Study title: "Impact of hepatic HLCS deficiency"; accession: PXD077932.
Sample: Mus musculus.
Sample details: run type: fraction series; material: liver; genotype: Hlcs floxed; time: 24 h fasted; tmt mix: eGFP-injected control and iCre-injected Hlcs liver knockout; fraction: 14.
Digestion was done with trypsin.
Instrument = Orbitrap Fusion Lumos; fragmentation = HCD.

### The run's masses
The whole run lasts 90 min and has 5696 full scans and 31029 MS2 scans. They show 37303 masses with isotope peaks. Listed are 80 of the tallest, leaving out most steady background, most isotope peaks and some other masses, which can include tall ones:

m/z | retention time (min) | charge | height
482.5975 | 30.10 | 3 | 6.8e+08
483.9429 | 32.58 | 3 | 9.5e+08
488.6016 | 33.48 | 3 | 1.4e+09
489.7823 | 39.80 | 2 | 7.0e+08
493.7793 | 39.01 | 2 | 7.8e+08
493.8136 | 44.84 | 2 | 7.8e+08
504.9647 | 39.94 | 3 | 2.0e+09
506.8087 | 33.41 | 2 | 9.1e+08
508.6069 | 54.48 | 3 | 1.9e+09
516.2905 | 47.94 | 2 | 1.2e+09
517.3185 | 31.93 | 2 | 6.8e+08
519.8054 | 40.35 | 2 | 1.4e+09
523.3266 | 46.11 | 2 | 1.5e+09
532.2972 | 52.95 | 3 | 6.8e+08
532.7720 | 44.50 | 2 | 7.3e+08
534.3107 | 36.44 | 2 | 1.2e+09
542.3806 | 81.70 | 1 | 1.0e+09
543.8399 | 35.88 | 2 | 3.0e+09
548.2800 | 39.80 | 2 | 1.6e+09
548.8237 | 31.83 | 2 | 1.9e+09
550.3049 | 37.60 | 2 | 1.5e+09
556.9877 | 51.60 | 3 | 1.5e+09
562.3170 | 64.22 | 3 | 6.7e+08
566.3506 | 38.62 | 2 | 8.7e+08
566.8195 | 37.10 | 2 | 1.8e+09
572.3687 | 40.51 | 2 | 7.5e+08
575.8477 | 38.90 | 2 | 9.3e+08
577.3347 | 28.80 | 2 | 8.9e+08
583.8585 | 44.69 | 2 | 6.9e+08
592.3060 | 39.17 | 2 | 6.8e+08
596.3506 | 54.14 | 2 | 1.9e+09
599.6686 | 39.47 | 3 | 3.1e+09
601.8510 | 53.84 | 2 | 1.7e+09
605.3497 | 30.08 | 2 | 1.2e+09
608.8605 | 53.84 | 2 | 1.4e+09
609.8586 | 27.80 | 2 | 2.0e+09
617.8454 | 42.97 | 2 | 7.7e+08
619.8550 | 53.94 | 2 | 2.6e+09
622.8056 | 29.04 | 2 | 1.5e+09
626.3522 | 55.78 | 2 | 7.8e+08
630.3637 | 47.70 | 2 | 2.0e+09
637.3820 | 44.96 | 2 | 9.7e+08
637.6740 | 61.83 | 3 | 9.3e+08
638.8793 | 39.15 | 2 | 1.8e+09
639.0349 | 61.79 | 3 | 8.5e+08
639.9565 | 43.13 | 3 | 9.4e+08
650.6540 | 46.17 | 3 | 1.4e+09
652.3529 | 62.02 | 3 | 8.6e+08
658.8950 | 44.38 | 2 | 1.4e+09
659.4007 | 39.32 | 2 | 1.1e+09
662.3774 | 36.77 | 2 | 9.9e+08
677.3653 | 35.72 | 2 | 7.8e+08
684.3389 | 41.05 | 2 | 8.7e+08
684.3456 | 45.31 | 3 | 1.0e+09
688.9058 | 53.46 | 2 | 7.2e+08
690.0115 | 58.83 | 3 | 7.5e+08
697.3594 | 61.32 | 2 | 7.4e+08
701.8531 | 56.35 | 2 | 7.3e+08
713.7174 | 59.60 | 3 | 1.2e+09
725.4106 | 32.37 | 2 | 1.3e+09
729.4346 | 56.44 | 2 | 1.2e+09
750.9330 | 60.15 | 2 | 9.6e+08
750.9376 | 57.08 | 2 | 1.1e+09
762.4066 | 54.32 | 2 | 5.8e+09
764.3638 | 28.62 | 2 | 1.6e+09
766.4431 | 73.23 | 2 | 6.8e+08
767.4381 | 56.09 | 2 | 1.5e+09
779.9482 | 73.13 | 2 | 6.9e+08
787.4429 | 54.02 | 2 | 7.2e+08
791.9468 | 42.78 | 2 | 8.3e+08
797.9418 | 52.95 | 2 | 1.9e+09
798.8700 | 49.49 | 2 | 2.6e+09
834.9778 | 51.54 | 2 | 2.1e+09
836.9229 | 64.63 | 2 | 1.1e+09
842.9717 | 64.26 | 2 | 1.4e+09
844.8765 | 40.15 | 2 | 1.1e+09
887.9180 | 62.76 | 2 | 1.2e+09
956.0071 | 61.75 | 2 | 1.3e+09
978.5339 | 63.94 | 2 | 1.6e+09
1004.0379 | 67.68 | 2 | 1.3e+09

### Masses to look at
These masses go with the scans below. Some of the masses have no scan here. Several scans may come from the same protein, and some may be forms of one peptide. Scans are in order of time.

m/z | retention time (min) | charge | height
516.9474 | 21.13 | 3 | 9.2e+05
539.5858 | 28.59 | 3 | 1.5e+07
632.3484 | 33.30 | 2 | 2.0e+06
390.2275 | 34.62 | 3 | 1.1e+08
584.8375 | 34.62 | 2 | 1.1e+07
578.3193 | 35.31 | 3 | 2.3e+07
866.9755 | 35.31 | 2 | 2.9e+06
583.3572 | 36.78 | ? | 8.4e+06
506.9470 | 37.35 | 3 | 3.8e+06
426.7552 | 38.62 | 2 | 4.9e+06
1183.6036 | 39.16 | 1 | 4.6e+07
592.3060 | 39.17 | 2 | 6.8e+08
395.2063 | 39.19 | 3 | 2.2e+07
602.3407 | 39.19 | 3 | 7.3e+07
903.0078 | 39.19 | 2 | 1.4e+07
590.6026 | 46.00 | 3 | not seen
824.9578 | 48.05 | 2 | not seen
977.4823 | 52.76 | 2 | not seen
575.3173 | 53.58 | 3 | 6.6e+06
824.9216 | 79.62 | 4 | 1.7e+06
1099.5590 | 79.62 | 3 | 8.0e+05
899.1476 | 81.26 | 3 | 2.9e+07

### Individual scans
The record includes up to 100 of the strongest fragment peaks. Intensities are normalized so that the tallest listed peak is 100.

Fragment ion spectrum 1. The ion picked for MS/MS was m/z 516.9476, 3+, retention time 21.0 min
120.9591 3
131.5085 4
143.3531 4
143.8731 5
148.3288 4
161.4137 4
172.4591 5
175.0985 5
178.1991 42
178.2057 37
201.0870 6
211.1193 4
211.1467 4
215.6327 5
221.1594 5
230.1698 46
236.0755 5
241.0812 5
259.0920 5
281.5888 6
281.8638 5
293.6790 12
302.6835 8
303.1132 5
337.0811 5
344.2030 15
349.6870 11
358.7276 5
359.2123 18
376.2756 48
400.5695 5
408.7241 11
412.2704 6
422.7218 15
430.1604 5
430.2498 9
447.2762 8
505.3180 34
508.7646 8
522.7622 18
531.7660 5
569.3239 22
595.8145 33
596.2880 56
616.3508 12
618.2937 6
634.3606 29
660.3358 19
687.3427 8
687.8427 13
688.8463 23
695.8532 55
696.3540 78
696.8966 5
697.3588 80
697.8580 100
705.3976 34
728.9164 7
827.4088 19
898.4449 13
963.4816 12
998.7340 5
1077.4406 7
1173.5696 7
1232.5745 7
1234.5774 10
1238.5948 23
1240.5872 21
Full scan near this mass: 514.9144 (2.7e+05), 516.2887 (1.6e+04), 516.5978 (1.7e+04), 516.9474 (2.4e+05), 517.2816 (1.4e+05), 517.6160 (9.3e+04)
Candidate: (tmt)-EAREEAEEK(tmt), very high, 99%
Assignments: 230.1698 is tag ion, 293.6790 is b3^2+, 349.6870 is b4-NH3^2+, 359.2123 is b1, 376.2756 is y1, 422.7218 is b5^2+, 430.2498 is b2, 505.3180 is y2, 522.7622 is b7^2+, 569.3239 is b3-NH3, 595.8145 is y8^2+, 616.3508 is y3-H2O, 634.3606 is y3, 705.3976 is y4, 827.4088 is b5-NH3, 898.4449 is b6-NH3, 963.4816 is y6

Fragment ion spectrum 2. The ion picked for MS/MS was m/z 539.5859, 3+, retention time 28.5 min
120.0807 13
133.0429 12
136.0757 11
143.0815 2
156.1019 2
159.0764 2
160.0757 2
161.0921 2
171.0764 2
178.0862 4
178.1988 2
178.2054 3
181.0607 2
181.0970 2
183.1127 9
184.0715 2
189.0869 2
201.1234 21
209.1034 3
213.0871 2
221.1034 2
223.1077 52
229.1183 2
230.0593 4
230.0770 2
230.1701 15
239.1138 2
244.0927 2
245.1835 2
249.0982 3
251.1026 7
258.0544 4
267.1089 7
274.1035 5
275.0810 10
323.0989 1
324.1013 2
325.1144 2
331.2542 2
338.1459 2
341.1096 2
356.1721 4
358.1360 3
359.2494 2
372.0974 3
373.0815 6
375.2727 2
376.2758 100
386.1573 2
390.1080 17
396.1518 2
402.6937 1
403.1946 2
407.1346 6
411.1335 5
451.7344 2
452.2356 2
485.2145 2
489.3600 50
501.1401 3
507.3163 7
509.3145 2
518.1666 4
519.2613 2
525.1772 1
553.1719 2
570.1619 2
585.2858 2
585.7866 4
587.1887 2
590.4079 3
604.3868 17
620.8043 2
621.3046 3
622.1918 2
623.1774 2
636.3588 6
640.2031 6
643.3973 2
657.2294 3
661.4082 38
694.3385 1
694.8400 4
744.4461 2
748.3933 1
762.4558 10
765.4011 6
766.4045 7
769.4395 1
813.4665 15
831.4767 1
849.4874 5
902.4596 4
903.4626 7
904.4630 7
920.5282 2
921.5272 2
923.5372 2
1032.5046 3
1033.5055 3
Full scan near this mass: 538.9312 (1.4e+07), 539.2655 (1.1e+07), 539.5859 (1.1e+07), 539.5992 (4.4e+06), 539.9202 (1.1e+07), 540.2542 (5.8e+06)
Candidate: SYC(cam)NDQSTGDIK(tmt), very high, 99%
Assignments: 133.0429 is imm C(cam), 136.0757 is imm Y, 159.0764 is internal TG, 161.0921 is internal ST-CO, 171.0764 is internal ST-H2O, 189.0869 is internal ST, 201.1234 is internal DI-CO, 223.1077 is a2, 229.1183 is internal DI, 230.0770 is internal ND, 230.1701 is tag ion, 244.0927 is internal DQ, 245.1835 is y2^2+, 251.1026 is b2, 274.1035 is internal TGD, 275.0810 is internal C(cam)N, 324.1013 is internal YC(cam), 358.1360 is internal NDQ, 359.2494 is y1-NH3, 376.2758 is y1, 390.1080 is internal C(cam)ND, 411.1335 is b3, 489.3600 is y2, 518.1666 is internal C(cam)NDQ, 525.1772 is b4, 553.1719 is internal YC(cam)ND, 604.3868 is y3, 622.1918 is b5-H2O, 623.1774 is b5-NH3, 640.2031 is b5, 643.3973 is y4-H2O, 661.4082 is y4, 744.4461 is y5-H2O, 762.4558 is y5, 831.4767 is y6-H2O, 849.4874 is y6

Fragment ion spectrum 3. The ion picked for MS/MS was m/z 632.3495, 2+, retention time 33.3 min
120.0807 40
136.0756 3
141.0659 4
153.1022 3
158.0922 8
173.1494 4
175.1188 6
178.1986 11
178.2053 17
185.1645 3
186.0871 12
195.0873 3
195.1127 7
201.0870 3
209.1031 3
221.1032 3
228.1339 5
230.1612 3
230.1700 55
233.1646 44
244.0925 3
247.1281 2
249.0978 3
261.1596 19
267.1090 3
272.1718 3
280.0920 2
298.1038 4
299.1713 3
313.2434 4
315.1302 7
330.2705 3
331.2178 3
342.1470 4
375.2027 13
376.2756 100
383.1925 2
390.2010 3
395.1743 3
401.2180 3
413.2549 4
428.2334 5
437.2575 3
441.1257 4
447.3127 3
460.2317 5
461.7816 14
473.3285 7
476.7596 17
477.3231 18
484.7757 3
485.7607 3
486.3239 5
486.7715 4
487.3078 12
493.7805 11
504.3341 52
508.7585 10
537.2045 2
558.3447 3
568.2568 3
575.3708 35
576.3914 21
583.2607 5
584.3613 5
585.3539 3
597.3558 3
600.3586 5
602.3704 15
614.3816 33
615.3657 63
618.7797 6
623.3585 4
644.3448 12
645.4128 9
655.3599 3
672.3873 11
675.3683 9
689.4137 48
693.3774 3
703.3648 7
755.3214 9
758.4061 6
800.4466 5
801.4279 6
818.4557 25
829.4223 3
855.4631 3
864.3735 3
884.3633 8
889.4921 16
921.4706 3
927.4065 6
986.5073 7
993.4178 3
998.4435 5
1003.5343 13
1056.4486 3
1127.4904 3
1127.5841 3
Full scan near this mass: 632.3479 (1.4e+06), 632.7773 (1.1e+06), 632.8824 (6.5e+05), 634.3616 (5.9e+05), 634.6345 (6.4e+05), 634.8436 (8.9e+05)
Candidate: FLNAENAQK(tmt), very high, 99%
Assignments: 120.0807 is imm F, 158.0922 is internal NA-CO, 186.0871 is internal NA, 201.0870 is internal AE, 228.1339 is internal LN, 230.1700 is tag ion, 233.1646 is a2, 244.0925 is internal EN, 261.1596 is b2, 299.1713 is internal LNA, 315.1302 is internal NAE, 375.2027 is b3, 376.2756 is y1, 401.2180 is y5-NH3^2+, 428.2334 is b4-H2O, 486.3239 is y2-H2O, 487.3078 is y2-NH3, 504.3341 is y2, 558.3447 is y3-NH3, 575.3708 is y3, 672.3873 is y4-NH3, 689.4137 is y4, 800.4466 is y5-H2O, 801.4279 is y5-NH3, 818.4557 is y5, 889.4921 is y6, 986.5073 is y7-NH3, 1003.5343 is y7

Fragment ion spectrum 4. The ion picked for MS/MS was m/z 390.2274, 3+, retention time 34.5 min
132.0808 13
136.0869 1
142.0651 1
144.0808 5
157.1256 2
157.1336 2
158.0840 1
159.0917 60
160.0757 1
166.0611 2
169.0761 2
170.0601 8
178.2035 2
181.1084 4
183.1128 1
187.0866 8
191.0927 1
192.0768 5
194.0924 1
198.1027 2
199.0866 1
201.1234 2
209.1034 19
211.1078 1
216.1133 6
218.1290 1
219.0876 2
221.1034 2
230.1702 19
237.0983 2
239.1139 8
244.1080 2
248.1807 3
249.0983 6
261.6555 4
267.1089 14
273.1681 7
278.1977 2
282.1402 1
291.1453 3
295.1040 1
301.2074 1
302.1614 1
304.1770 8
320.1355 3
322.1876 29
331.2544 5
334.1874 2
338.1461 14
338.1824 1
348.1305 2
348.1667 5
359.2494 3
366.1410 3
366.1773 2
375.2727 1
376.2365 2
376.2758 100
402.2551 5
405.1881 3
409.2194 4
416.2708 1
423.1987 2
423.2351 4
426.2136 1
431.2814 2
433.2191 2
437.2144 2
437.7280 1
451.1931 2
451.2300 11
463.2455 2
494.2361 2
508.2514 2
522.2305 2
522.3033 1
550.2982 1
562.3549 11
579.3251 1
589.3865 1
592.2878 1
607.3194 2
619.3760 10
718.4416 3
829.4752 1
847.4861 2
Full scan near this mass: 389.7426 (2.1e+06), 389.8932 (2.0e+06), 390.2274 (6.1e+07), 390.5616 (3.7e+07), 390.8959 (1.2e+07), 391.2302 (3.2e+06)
Candidate: LAHEVGWK(tmt), very high, 98%
Assignments: 157.1336 is a2, 159.0917 is imm W, 181.1084 is internal AH-CO, 209.1034 is internal AH, 216.1133 is internal GW-CO, 230.1702 is tag ion, 239.1139 is internal HE-CO, 244.1080 is internal GW, 249.0983 is internal HE-H2O, 267.1089 is internal HE, 273.1681 is y2-NH3^2+, 304.1770 is b3-H2O, 320.1355 is internal AHE-H2O, 322.1876 is b3, 338.1461 is internal AHE, 348.1667 is internal HEV-H2O, 359.2494 is y1-NH3, 366.1773 is internal HEV, 376.2758 is y1, 423.1987 is internal HEVG, 423.2351 is a4, 433.2191 is b4-H2O, 437.2144 is internal AHEV, 451.2300 is b4, 522.3033 is a5, 550.2982 is b5, 562.3549 is y2, 579.3251 is a6, 607.3194 is b6, 619.3760 is y3, 718.4416 is y4, 829.4752 is y5-H2O, 847.4861 is y5

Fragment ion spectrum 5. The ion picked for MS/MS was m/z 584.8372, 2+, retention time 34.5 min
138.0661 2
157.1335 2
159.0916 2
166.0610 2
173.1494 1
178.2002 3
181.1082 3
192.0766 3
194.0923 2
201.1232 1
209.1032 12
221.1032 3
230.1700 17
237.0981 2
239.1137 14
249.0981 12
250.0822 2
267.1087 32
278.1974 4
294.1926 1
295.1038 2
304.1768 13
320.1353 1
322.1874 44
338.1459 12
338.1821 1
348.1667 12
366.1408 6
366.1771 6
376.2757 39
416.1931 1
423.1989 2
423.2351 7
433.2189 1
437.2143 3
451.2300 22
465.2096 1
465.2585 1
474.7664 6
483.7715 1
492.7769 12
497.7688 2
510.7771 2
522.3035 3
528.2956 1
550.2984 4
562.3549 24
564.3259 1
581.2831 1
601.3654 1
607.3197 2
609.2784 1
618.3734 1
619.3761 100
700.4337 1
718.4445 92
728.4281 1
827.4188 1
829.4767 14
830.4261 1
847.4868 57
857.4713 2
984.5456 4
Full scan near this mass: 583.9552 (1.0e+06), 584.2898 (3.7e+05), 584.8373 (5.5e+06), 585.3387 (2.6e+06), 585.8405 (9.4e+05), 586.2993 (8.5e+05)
The same neutral mass as scan 4, in a different charge state and at about the same time. Shared peaks include scan 4's b4, b5, b6, y1, y2, y3, y4 and y5.
Candidate: LAHEVGWK(tmt), very high, 99%
Assignments: 157.1335 is a2, 159.0916 is imm W, 181.1082 is internal AH-CO, 209.1032 is internal AH, 230.1700 is tag ion, 239.1137 is internal HE-CO, 249.0981 is internal HE-H2O, 267.1087 is internal HE, 294.1926 is a3, 304.1768 is b3-H2O, 320.1353 is internal AHE-H2O, 322.1874 is b3, 338.1459 is internal AHE, 348.1667 is internal HEV-H2O, 366.1771 is internal HEV, 376.2757 is y1, 423.1989 is internal HEVG, 423.2351 is a4, 433.2189 is b4-H2O, 437.2143 is internal AHEV, 451.2300 is b4, 483.7715 is y6-H2O^2+, 492.7769 is y6^2+, 522.3035 is a5, 528.2956 is y7^2+, 550.2984 is b5, 562.3549 is y2, 601.3654 is y3-H2O, 607.3197 is b6, 619.3761 is y3, 700.4337 is y4-H2O, 718.4445 is y4, 829.4767 is y5-H2O, 847.4868 is y5, 984.5456 is y6

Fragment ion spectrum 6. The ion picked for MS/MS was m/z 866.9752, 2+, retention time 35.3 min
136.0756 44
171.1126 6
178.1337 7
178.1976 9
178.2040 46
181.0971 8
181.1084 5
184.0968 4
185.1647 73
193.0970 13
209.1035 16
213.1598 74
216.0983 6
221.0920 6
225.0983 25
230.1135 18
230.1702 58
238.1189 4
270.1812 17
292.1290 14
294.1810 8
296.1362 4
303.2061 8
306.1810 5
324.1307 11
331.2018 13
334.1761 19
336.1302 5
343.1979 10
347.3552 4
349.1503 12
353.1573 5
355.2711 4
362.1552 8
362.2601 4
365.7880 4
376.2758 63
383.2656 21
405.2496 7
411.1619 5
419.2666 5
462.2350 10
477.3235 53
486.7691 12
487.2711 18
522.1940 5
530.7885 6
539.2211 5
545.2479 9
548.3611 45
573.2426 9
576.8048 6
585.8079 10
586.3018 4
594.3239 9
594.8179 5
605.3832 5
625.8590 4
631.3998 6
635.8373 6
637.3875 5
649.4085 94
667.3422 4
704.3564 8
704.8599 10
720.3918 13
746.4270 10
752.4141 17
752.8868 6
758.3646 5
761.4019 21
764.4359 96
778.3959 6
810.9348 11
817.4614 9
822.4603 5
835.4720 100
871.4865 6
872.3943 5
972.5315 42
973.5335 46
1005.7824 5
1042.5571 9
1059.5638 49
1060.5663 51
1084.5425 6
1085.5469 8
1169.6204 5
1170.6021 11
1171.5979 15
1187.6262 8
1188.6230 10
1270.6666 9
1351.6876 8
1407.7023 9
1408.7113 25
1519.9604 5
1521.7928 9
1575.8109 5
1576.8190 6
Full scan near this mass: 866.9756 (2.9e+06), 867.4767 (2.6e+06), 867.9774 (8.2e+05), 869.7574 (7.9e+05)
Candidate: IVIGYQSHADTATK(tmt), very high, 99%
Assignments: 136.0756 is imm Y, 171.1126 is internal IG, 181.1084 is internal HA-CO, 185.1647 is a2, 193.0970 is internal GY-CO, 209.1035 is internal HA, 213.1598 is b2, 216.0983 is internal QS, 221.0920 is internal GY, 225.0983 is internal SH, 230.1702 is tag ion, 270.1812 is internal VIG, 292.1290 is internal YQ, 296.1362 is internal SHA, 324.1307 is internal HAD, 334.1761 is internal IGY, 349.1503 is internal GYQ, 353.1573 is internal QSH, 355.2711 is a4, 376.2758 is y1, 383.2656 is b4, 411.1619 is internal SHAD, 462.2350 is internal IGYQ, 477.3235 is y2, 486.7691 is y7^2+, 548.3611 is y3, 631.3998 is y4-H2O, 649.4085 is y4, 704.3564 is y11^2+, 704.8599 is y11^2+ isotope, 746.4270 is y5-H2O, 764.4359 is y5, 817.4614 is y6-H2O, 835.4720 is y6, 972.5315 is y7, 973.5335 is y7 isotope, 1059.5638 is y8, 1060.5663 is y8 isotope, 1084.5425 is b10, 1169.6204 is y9-H2O, 1170.6021 is y9-NH3, 1171.5979 is y9-NH3 isotope, 1187.6262 is y9, 1188.6230 is y9 isotope, 1407.7023 is y11

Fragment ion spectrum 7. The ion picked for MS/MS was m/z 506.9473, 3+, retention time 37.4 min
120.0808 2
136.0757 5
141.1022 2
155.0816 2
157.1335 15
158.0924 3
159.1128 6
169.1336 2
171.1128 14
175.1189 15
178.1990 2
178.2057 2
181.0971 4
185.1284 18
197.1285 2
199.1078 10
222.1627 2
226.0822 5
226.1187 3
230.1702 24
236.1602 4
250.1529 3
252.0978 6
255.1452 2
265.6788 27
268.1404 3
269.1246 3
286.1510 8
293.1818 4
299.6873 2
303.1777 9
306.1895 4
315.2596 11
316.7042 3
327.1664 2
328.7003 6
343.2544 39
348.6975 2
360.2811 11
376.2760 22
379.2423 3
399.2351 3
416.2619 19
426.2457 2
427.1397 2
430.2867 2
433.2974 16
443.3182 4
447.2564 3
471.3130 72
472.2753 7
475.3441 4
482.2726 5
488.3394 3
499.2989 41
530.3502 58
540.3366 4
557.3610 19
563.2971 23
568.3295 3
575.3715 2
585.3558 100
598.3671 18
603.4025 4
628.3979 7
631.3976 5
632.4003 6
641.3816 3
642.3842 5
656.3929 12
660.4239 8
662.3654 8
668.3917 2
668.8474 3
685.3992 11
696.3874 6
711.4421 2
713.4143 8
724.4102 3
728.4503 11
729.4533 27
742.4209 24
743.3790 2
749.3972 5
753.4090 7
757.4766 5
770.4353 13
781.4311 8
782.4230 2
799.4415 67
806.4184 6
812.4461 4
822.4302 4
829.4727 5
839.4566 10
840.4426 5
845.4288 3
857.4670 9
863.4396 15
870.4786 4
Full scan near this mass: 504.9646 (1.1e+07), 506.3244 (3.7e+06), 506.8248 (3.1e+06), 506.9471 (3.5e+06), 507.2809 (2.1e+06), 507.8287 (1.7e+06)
Candidate: (tmt)-IQNAGGSVM(ox)IQR, very high, 99%
Assignments: 158.0924 is y1-NH3, 175.1189 is y1, 230.1702 is tag ion, 286.1510 is y2-NH3, 303.1777 is y2, 315.2596 is a1, 343.2544 is b1, 399.2351 is y3-NH3, 416.2619 is y3, 443.3182 is a2, 471.3130 is b2, 499.2989 is y4-CH4SO, 557.3610 is a3, 563.2971 is y4, 568.3295 is b3-NH3, 585.3558 is b3, 598.3671 is y5-CH4SO, 628.3979 is a4, 656.3929 is b4, 662.3654 is y5, 685.3992 is y6-CH4SO, 696.3874 is b5-NH3, 713.4143 is b5, 742.4209 is y7-CH4SO, 749.3972 is y6, 753.4090 is b6-NH3, 770.4353 is b6, 799.4415 is y8-CH4SO, 806.4184 is y7, 829.4727 is a7, 839.4566 is b7-H2O, 840.4426 is b7-NH3, 845.4288 is y8-H2O, 857.4670 is b7, 863.4396 is y8, 870.4786 is y9-CH4SO

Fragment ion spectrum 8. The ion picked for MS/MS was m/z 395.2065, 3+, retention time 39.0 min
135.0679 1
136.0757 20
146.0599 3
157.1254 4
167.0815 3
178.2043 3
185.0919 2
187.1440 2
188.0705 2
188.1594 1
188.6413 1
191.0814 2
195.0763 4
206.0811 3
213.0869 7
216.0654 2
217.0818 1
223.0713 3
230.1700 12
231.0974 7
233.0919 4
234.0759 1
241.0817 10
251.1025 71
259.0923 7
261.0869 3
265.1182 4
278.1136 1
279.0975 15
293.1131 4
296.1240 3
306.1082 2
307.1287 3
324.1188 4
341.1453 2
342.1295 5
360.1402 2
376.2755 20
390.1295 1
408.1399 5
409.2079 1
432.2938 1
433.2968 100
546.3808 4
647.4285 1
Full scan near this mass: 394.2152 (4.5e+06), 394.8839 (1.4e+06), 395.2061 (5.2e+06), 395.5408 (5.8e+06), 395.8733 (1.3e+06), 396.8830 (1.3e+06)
Candidate: DYEETIGK(tmt), very high, 99%
Assignments: 136.0757 is imm Y, 188.6413 is y1^2+, 213.0869 is internal ET-H2O, 230.1700 is tag ion, 231.0974 is internal ET, 241.0817 is internal EE-H2O, 251.1025 is a2, 259.0923 is internal EE, 261.0869 is b2-H2O, 265.1182 is internal YE-CO, 279.0975 is b2, 293.1131 is internal YE, 342.1295 is internal EET-H2O, 360.1402 is internal EET, 376.2755 is y1, 390.1295 is b3-H2O, 408.1399 is b3, 433.2968 is y2, 546.3808 is y3, 647.4285 is y4

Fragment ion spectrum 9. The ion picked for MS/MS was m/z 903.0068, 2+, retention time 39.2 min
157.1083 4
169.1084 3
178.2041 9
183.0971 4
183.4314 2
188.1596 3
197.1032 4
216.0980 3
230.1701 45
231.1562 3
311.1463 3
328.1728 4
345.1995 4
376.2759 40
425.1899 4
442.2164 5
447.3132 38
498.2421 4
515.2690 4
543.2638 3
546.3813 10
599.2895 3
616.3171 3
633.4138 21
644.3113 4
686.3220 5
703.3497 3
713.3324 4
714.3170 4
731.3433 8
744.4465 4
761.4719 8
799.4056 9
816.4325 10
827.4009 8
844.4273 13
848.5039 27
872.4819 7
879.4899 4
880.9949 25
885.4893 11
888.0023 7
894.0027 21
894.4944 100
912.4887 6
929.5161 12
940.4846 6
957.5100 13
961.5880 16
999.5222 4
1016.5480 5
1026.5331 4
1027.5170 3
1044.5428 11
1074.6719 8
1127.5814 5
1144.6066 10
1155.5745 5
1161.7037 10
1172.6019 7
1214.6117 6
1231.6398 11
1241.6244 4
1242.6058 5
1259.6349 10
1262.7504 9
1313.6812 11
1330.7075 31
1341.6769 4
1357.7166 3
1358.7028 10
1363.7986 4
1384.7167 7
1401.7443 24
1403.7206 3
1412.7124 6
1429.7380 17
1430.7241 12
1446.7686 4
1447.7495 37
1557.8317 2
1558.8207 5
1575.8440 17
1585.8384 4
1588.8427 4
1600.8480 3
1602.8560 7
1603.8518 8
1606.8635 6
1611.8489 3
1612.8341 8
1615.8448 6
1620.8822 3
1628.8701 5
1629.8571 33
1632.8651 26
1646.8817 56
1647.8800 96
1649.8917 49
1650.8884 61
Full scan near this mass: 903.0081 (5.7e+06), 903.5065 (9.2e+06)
Candidate: RGNNTTSLLSQSVAK(tmt), very high, 99%
Assignments: 197.1032 is b2-NH3, 230.1701 is tag ion, 311.1463 is b3-NH3, 328.1728 is b3, 376.2759 is y1, 425.1899 is b4-NH3, 442.2164 is b4, 447.3132 is y2, 515.2690 is a5, 543.2638 is b5, 546.3813 is y3, 616.3171 is a6, 633.4138 is y4, 644.3113 is b6, 703.3497 is a7, 713.3324 is b7-H2O, 714.3170 is b7-NH3, 731.3433 is b7, 744.4465 is y5-NH3, 761.4719 is y5, 816.4325 is a8, 827.4009 is b8-NH3, 844.4273 is b8, 848.5039 is y6, 894.0027 is precursor-H2O^2+, 894.4944 is precursor-NH3^2+, 929.5161 is a9, 940.4846 is b9-NH3, 957.5100 is b9, 961.5880 is y7, 1016.5480 is a10, 1026.5331 is b10-H2O, 1027.5170 is b10-NH3, 1044.5428 is b10, 1074.6719 is y8, 1144.6066 is a11, 1155.5745 is b11-NH3, 1161.7037 is y9, 1172.6019 is b11, 1231.6398 is a12, 1241.6244 is b12-H2O, 1242.6058 is b12-NH3, 1259.6349 is b12, 1262.7504 is y10, 1330.7075 is a13, 1341.6769 is b13-NH3, 1358.7028 is b13, 1363.7986 is y11, 1401.7443 is a14, 1412.7124 is b14-NH3, 1429.7380 is b14

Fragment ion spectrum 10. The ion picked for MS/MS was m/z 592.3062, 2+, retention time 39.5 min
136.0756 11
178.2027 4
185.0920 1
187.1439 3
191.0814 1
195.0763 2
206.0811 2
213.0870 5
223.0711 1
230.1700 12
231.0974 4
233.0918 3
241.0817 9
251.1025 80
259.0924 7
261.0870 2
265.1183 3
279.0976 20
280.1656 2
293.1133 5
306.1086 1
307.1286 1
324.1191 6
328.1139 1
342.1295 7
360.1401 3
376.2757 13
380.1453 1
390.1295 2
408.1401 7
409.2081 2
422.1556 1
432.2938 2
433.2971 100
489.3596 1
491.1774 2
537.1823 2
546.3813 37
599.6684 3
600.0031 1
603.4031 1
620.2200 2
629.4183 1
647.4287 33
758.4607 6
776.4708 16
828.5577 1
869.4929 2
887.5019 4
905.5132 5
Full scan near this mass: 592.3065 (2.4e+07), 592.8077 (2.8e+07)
Same neutral mass as scan 8, at another charge and at about the same time. Recurring here: that scan's b2, b3, y1, y2, y3 and y4.
Candidate: DYEETIGK(tmt), very high, 99%
Assignments: 136.0756 is imm Y, 213.0870 is internal ET-H2O, 230.1700 is tag ion, 231.0974 is internal ET, 241.0817 is internal EE-H2O, 251.1025 is a2, 259.0924 is internal EE, 261.0870 is b2-H2O, 265.1183 is internal YE-CO, 279.0976 is b2, 293.1133 is internal YE, 342.1295 is internal EET-H2O, 360.1401 is internal EET, 376.2757 is y1, 380.1453 is a3, 390.1295 is b3-H2O, 408.1401 is b3, 422.1556 is internal YEE, 433.2971 is y2, 537.1823 is b4, 546.3813 is y3, 620.2200 is b5-H2O, 629.4183 is y4-H2O, 647.4287 is y4, 758.4607 is y5-H2O, 776.4708 is y5, 887.5019 is y6-H2O, 905.5132 is y6

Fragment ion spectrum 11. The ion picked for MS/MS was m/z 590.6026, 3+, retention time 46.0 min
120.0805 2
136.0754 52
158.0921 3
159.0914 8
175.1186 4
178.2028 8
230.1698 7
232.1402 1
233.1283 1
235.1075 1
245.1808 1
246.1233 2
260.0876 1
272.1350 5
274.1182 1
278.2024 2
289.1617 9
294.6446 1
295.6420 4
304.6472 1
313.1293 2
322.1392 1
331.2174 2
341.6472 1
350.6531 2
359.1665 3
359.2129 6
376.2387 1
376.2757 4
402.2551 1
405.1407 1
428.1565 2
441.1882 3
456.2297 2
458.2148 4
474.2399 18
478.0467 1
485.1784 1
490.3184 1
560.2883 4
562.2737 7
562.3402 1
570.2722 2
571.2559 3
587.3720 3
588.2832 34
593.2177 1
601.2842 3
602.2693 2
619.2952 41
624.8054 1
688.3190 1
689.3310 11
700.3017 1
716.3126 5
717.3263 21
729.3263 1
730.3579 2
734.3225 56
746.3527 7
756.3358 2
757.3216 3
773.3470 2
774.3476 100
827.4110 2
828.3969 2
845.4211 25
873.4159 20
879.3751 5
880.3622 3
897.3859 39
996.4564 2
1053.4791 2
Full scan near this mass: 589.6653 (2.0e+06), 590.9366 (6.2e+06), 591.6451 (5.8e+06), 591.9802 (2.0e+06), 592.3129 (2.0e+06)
Candidate: (tmt)-EDNEGVYN(deam)GSWGGR, very high, 99%
Assignments: 136.0754 is imm Y, 158.0921 is y1-NH3, 159.0914 is imm W, 175.1186 is y1, 230.1698 is tag ion, 232.1402 is y2, 246.1233 is internal SW-CO, 260.0876 is internal N(deam)GS, 272.1350 is y3-NH3, 274.1182 is internal SW, 289.1617 is y3, 331.2174 is a1, 359.2129 is b1, 456.2297 is b2-H2O, 458.2148 is y4-NH3, 474.2399 is b2, 560.2883 is a3, 562.2737 is y5, 570.2722 is b3-H2O, 571.2559 is b3-NH3, 588.2832 is b3, 601.2842 is y6-H2O, 602.2693 is y6-NH3, 619.2952 is y6, 689.3310 is a4, 700.3017 is b4-NH3, 716.3126 is y7-H2O, 717.3263 is b4, 734.3225 is y7, 746.3527 is a5, 756.3358 is b5-H2O, 757.3216 is b5-NH3, 774.3476 is b5, 845.4211 is a6, 873.4159 is b6, 879.3751 is y8-H2O, 880.3622 is y8-NH3, 897.3859 is y8, 996.4564 is y9, 1053.4791 is y10

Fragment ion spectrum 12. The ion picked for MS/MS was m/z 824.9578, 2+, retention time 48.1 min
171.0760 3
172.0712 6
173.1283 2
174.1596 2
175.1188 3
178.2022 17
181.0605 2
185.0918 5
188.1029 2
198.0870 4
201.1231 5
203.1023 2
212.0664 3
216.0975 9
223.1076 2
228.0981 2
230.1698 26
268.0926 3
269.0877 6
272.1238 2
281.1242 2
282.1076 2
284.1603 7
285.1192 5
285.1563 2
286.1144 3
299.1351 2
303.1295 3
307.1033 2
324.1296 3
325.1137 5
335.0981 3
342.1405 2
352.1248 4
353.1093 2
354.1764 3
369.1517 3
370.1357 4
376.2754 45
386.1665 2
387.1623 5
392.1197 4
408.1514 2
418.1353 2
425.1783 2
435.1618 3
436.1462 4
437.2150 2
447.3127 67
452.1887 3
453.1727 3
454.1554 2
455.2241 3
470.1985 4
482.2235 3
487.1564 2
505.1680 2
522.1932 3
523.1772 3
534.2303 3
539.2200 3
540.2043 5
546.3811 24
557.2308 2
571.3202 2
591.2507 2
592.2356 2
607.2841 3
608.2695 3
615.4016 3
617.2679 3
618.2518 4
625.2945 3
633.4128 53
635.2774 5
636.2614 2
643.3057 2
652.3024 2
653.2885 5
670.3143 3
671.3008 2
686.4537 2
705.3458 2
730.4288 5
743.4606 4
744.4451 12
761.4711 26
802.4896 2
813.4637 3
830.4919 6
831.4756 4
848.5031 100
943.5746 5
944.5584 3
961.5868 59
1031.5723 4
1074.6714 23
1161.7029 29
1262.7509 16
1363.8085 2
Relative to scan 9, this peptide measures about 156.10 Da lighter. Shared peaks include scan 9's y4, y5, y6, y7, y8, y9, y10 and y11. Shifted by that mass: that scan's b3 to 172.0712 (b2 here), b4 to 286.1144 (b3 here), b5 to 387.1623 (b4 here).
Candidate: GNNTTSLLSQSVAK(tmt), very high, 99%
Assignments: 172.0712 is b2, 173.1283 is internal SL-CO, 185.0918 is internal TT-H2O, 188.1029 is internal NT-CO, 198.0870 is internal NT-H2O, 201.1231 is internal SL, 203.1023 is internal TT, 216.0975 is internal NT, 230.1698 is tag ion, 269.0877 is b3-NH3, 285.1192 is internal SQS-H2O, 286.1144 is b3, 303.1295 is internal SQS, 369.1517 is b4-H2O, 370.1357 is b4-NH3, 376.2754 is y1, 387.1623 is b4, 447.3127 is y2, 470.1985 is b5-H2O, 546.3811 is y3, 557.2308 is b6-H2O, 615.4016 is y4-H2O, 633.4128 is y4, 670.3143 is b7-H2O, 671.3008 is b7-NH3, 743.4606 is y5-H2O, 744.4451 is y5-NH3, 761.4711 is y5, 830.4919 is y6-H2O, 831.4756 is y6-NH3, 848.5031 is y6, 943.5746 is y7-H2O, 944.5584 is y7-NH3, 961.5868 is y7, 1074.6714 is y8, 1161.7029 is y9, 1262.7509 is y10, 1363.8085 is y11

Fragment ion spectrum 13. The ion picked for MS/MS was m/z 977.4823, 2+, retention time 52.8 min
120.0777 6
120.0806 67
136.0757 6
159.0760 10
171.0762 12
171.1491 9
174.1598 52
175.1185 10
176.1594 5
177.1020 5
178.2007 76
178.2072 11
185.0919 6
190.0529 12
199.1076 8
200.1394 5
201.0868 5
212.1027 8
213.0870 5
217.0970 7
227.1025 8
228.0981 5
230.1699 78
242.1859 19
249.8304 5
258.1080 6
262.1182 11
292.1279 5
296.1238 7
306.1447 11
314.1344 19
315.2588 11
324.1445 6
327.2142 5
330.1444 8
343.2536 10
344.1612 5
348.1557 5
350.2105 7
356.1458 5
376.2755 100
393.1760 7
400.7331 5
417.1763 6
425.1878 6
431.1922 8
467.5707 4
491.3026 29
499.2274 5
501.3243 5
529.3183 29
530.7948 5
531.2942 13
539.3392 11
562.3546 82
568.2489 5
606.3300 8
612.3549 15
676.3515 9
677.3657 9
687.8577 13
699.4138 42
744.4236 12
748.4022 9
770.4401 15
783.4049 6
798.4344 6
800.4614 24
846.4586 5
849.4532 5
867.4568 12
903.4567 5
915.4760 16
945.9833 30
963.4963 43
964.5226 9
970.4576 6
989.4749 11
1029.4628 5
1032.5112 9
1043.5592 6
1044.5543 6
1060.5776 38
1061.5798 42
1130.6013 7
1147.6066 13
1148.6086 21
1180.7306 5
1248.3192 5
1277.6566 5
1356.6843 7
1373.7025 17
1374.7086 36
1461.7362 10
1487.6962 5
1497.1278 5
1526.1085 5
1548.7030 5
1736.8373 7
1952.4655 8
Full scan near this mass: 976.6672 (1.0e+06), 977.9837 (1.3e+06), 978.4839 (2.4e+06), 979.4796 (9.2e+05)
Candidate: TGFSTSPESPYTHWK(tmt), very high, 99%
Assignments: 120.0806 is imm F, 136.0757 is imm Y, 159.0760 is b2, 230.1699 is tag ion, 292.1279 is internal GFS, 296.1238 is internal SPE-H2O, 306.1447 is b3, 314.1344 is internal SPE, 330.1444 is internal SPY-H2O, 348.1557 is internal SPY, 376.2755 is y1, 393.1760 is b4, 499.2274 is internal PYTH, 562.3546 is y2, 699.4138 is y3, 800.4614 is y4, 1043.5592 is y6-NH3, 1044.5543 is y6-NH3 isotope, 1060.5776 is y6, 1061.5798 is y6 isotope, 1147.6066 is y7, 1356.6843 is y9-NH3, 1373.7025 is y9

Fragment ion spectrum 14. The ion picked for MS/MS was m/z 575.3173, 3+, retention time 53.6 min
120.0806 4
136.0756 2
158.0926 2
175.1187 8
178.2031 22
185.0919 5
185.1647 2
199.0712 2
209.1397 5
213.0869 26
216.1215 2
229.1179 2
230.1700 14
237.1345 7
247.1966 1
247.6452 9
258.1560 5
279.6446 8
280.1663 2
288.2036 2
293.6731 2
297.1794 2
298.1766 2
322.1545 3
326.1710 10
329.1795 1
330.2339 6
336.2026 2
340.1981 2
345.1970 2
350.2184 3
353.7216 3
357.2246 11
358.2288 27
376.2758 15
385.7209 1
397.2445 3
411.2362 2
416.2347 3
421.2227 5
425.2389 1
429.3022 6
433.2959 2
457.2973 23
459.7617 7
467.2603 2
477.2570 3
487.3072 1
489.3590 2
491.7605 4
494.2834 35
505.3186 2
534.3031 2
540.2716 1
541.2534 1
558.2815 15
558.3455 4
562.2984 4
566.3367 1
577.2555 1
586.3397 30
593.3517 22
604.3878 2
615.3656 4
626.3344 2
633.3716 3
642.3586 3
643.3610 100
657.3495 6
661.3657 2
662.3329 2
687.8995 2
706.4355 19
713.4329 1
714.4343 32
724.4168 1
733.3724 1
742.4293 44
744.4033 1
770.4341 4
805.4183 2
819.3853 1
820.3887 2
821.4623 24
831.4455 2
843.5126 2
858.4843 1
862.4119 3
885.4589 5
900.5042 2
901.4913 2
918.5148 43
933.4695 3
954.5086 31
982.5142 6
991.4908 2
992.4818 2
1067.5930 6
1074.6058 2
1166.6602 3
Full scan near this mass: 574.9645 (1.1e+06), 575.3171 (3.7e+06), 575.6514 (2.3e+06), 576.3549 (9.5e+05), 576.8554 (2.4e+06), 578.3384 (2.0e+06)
Candidate: (tmt)-QVEGVPDLVHVM(ox)R, very high, 99%
Assignments: 158.0926 is y1-NH3, 175.1187 is y1, 185.0919 is internal PD-CO, 209.1397 is internal VH-CO, 213.0869 is internal PD, 229.1179 is internal VE, 230.1700 is tag ion, 237.1345 is internal VH, 247.6452 is y4-CH4SO^2+, 258.1560 is y2-CH4SO, 279.6446 is y4^2+, 297.1794 is y5-CH4SO^2+, 322.1545 is y2, 326.1710 is internal PDL, 329.1795 is y5^2+, 330.2339 is a1, 336.2026 is internal VHV, 350.2184 is internal LVH, 353.7216 is y6-CH4SO^2+, 357.2246 is y3-CH4SO, 358.2288 is b1, 385.7209 is y6^2+, 421.2227 is y3, 425.2389 is internal VPDL, 429.3022 is a2, 457.2973 is b2, 459.7617 is y8-CH4SO^2+, 491.7605 is y8^2+, 494.2834 is y4-CH4SO, 540.2716 is y4-H2O, 541.2534 is y4-NH3, 558.2815 is y4, 558.3455 is a3, 562.2984 is internal PDLVH, 586.3397 is b3, 593.3517 is y5-CH4SO, 615.3656 is a4, 626.3344 is b4-NH3, 643.3610 is b4, 657.3495 is y5, 661.3657 is internal PDLVHV, 706.4355 is y6-CH4SO, 714.4343 is a5, 724.4168 is b5-H2O, 742.4293 is b5, 770.4341 is y6, 821.4623 is y7-CH4SO, 885.4589 is y7, 918.5148 is y8-CH4SO, 954.5086 is b7, 982.5142 is y8, 1067.5930 is b8, 1074.6058 is y10-CH4SO, 1166.6602 is b9

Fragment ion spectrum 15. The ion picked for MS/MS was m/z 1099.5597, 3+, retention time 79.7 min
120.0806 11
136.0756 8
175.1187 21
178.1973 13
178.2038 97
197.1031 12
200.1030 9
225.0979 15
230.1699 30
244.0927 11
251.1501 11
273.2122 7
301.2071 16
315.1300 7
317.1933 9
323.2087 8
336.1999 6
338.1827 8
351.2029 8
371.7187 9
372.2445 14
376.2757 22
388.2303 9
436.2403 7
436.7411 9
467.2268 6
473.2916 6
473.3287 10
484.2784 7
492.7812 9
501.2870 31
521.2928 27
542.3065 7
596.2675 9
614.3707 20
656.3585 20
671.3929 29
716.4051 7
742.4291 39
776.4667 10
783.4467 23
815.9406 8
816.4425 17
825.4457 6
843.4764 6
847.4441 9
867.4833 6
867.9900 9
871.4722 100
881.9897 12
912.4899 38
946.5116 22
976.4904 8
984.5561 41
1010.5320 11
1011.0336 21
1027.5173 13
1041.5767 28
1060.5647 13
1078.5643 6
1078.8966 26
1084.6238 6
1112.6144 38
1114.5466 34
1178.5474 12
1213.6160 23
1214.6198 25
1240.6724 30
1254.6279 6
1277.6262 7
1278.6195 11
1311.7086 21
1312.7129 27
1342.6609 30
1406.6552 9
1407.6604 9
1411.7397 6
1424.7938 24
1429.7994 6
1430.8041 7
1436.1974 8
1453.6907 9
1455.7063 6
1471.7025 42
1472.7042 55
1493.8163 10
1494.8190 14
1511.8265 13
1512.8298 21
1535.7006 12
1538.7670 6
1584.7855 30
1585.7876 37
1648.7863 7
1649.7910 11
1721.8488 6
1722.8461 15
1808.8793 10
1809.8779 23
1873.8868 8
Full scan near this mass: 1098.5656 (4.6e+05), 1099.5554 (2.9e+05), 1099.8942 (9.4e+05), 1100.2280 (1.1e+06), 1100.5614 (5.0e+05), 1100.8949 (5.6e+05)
Candidate: (tmt)-AAELGAELGAQAISHLEEVSDEGIAAM(ox)AAAR, very high, 99%
Assignments: 175.1187 is y1, 230.1699 is tag ion, 273.2122 is a1, 301.2071 is b1, 317.1933 is y3, 338.1827 is internal ISH, 372.2445 is b2, 388.2303 is y4, 467.2268 is internal SHLE, 473.2916 is a3, 501.2870 is b3, 542.3065 is y6-CH4SO, 614.3707 is b4, 671.3929 is b5, 742.4291 is b6, 783.4467 is y9-CH4SO, 815.9406 is b15-H2O^2+, 843.4764 is a7, 847.4441 is y9, 871.4722 is b7, 912.4899 is y10-CH4SO, 976.4904 is y10, 984.5561 is b8, 1010.5320 is b18^2+, 1011.0336 is b18^2+ isotope, 1027.5173 is y11-CH4SO, 1041.5767 is b9, 1084.6238 is a10, 1112.6144 is b10, 1114.5466 is y12-CH4SO, 1178.5474 is y12, 1213.6160 is y13-CH4SO, 1214.6198 is y13-CH4SO isotope, 1240.6724 is b11, 1277.6262 is y13, 1311.7086 is b12, 1312.7129 is b12 isotope, 1342.6609 is y14-CH4SO, 1406.6552 is y14, 1407.6604 is y14 isotope, 1424.7938 is b13, 1471.7025 is y15-CH4SO, 1472.7042 is y15-CH4SO isotope, 1493.8163 is b14-H2O, 1494.8190 is b14-H2O isotope, 1511.8265 is b14, 1512.8298 is b14 isotope, 1535.7006 is y15, 1584.7855 is y16-CH4SO, 1585.7876 is y16-CH4SO isotope, 1648.7863 is y16, 1649.7910 is y16 isotope, 1721.8488 is y17-CH4SO, 1808.8793 is y18-CH4SO

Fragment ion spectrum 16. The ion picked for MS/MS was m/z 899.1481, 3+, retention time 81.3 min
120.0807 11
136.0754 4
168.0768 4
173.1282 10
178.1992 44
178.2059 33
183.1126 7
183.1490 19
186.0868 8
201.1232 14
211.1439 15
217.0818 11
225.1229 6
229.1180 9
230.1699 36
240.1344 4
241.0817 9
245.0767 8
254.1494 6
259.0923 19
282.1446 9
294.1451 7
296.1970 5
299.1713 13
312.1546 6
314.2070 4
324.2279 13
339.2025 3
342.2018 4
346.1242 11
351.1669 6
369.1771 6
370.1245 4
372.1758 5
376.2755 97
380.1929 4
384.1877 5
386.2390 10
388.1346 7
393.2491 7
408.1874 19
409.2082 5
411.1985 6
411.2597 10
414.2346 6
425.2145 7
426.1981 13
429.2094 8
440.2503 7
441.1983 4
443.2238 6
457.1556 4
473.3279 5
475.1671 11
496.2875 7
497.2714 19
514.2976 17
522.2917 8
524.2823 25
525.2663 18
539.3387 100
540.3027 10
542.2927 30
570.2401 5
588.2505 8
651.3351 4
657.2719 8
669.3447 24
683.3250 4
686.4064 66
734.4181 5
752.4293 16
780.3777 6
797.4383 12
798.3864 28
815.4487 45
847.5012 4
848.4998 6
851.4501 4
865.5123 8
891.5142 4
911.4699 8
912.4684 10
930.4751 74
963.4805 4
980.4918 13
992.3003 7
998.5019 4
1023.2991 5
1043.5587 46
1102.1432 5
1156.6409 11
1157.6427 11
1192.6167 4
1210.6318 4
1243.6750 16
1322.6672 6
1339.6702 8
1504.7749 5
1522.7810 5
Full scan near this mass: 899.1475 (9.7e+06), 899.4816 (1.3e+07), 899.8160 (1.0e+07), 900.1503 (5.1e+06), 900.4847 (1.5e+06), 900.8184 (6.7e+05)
Candidate: QGLSGVPILSEEELSLLDEFYK(tmt), very high, 99%
Assignments: 120.0807 is imm F, 136.0754 is imm Y, 168.0768 is b2-H2O, 173.1282 is internal LS-CO, 183.1126 is internal LS-H2O, 183.1490 is internal PI-CO, 186.0868 is b2, 201.1232 is internal LS, 211.1439 is internal PI, 217.0818 is internal SE, 229.1180 is internal LD, 230.1699 is tag ion, 241.0817 is internal EE-H2O, 245.0767 is internal DE, 254.1494 is internal GVP, 259.0923 is internal EE, 282.1446 is b3-NH3, 296.1970 is internal ILS-H2O, 299.1713 is b3, 314.2070 is internal ILS, 324.2279 is internal PIL, 342.2018 is internal LLD, 346.1242 is internal SEE, 369.1771 is b4-NH3, 370.1245 is internal EEE-H2O, 372.1758 is internal EEL, 376.2755 is y1, 388.1346 is internal EEE, 411.2597 is internal PILS, 425.2145 is b5-H2O, 426.1981 is b5-NH3, 443.2238 is b5, 475.1671 is internal SEEE, 514.2976 is a6, 524.2823 is b6-H2O, 525.2663 is b6-NH3, 539.3387 is y2, 540.3027 is internal PILSE, 542.2927 is b6, 669.3447 is internal PILSEE, 686.4064 is y3, 734.4181 is b8-H2O, 752.4293 is b8, 797.4383 is y4-H2O, 815.4487 is y4, 847.5012 is b9-H2O, 865.5123 is b9, 912.4684 is y5-H2O, 930.4751 is y5, 1043.5587 is y6, 1156.6409 is y7, 1157.6427 is y7 isotope, 1192.6167 is b12-H2O, 1210.6318 is b12, 1243.6750 is y8, 1339.6702 is b13

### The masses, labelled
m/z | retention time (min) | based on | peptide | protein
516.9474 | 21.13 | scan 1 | (tmt)-EAREEAEEK(tmt) | Ranbp1
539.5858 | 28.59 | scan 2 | SYC(cam)NDQSTGDIK(tmt) | Hprt1
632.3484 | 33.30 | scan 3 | FLNAENAQK(tmt) | Ranbp1
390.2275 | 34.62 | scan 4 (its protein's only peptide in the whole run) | LAHEVGWK(tmt) | Rpl13a (rests on one peptide)
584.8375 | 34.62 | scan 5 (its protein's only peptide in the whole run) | LAHEVGWK(tmt) | Rpl13a (rests on one peptide)
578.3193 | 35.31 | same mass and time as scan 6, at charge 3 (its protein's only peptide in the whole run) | IVIGYQSHADTATK(tmt) | Eif4e (rests on one peptide)
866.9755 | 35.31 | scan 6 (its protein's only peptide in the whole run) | IVIGYQSHADTATK(tmt) | Eif4e (rests on one peptide)
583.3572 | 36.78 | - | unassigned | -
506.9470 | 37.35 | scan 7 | (tmt)-IQNAGGSVM(ox)IQR | Ppm1a (or a close relative)
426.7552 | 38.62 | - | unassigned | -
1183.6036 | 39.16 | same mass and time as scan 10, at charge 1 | DYEETIGK(tmt) | Aldh7a1
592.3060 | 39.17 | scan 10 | DYEETIGK(tmt) | Aldh7a1
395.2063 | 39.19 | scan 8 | DYEETIGK(tmt) | Aldh7a1
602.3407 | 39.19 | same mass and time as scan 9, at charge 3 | RGNNTTSLLSQSVAK(tmt) | Uqcrc2
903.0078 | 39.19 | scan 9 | RGNNTTSLLSQSVAK(tmt) | Uqcrc2
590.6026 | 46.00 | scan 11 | (tmt)-EDNEGVYN(deam)GSWGGR | Aldh7a1
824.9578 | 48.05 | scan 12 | GNNTTSLLSQSVAK(tmt) | Uqcrc2
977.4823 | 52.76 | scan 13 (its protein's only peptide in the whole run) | TGFSTSPESPYTHWK(tmt) | Prmt1 (rests on one peptide)
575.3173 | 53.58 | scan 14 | (tmt)-QVEGVPDLVHVM(ox)R | Ppm1a
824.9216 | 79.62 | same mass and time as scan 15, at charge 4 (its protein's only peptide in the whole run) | (tmt)-AAELGAELGAQAISHLEEVSDEGIAAM(ox)AAAR | Amdhd1 (rests on one peptide)
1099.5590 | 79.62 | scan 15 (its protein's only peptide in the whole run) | (tmt)-AAELGAELGAQAISHLEEVSDEGIAAM(ox)AAAR | Amdhd1 (rests on one peptide)
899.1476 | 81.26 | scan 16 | QGLSGVPILSEEELSLLDEFYK(tmt) | Caprin1

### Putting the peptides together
- Scans 1 and 3: 2 peptides of Ran-specific GTPase-activating protein (Ranbp1, P34022). These scans cover residues 142-150 and 190-198 of its 203 residues.
- Scans 7 and 14: 2 peptides of Protein phosphatase 1A (Ppm1a, P49443). These scans cover residues 175-186 and 323-335 of its 382 residues. 1 of the peptides could also come from a close relative.
- Scans 8, 10 and 11: 2 peptides of Alpha-aminoadipic semialdehyde dehydrogenase (Aldh7a1, Q9DBF1). These scans cover residues 49-62 and 87-94 of its 539 residues.
- Scans 9 and 12: 2 peptides of Cytochrome b-c1 complex subunit 2, mitochondrial (Uqcrc2, Q9DB77). These scans cover residues 301-315 of its 453 residues.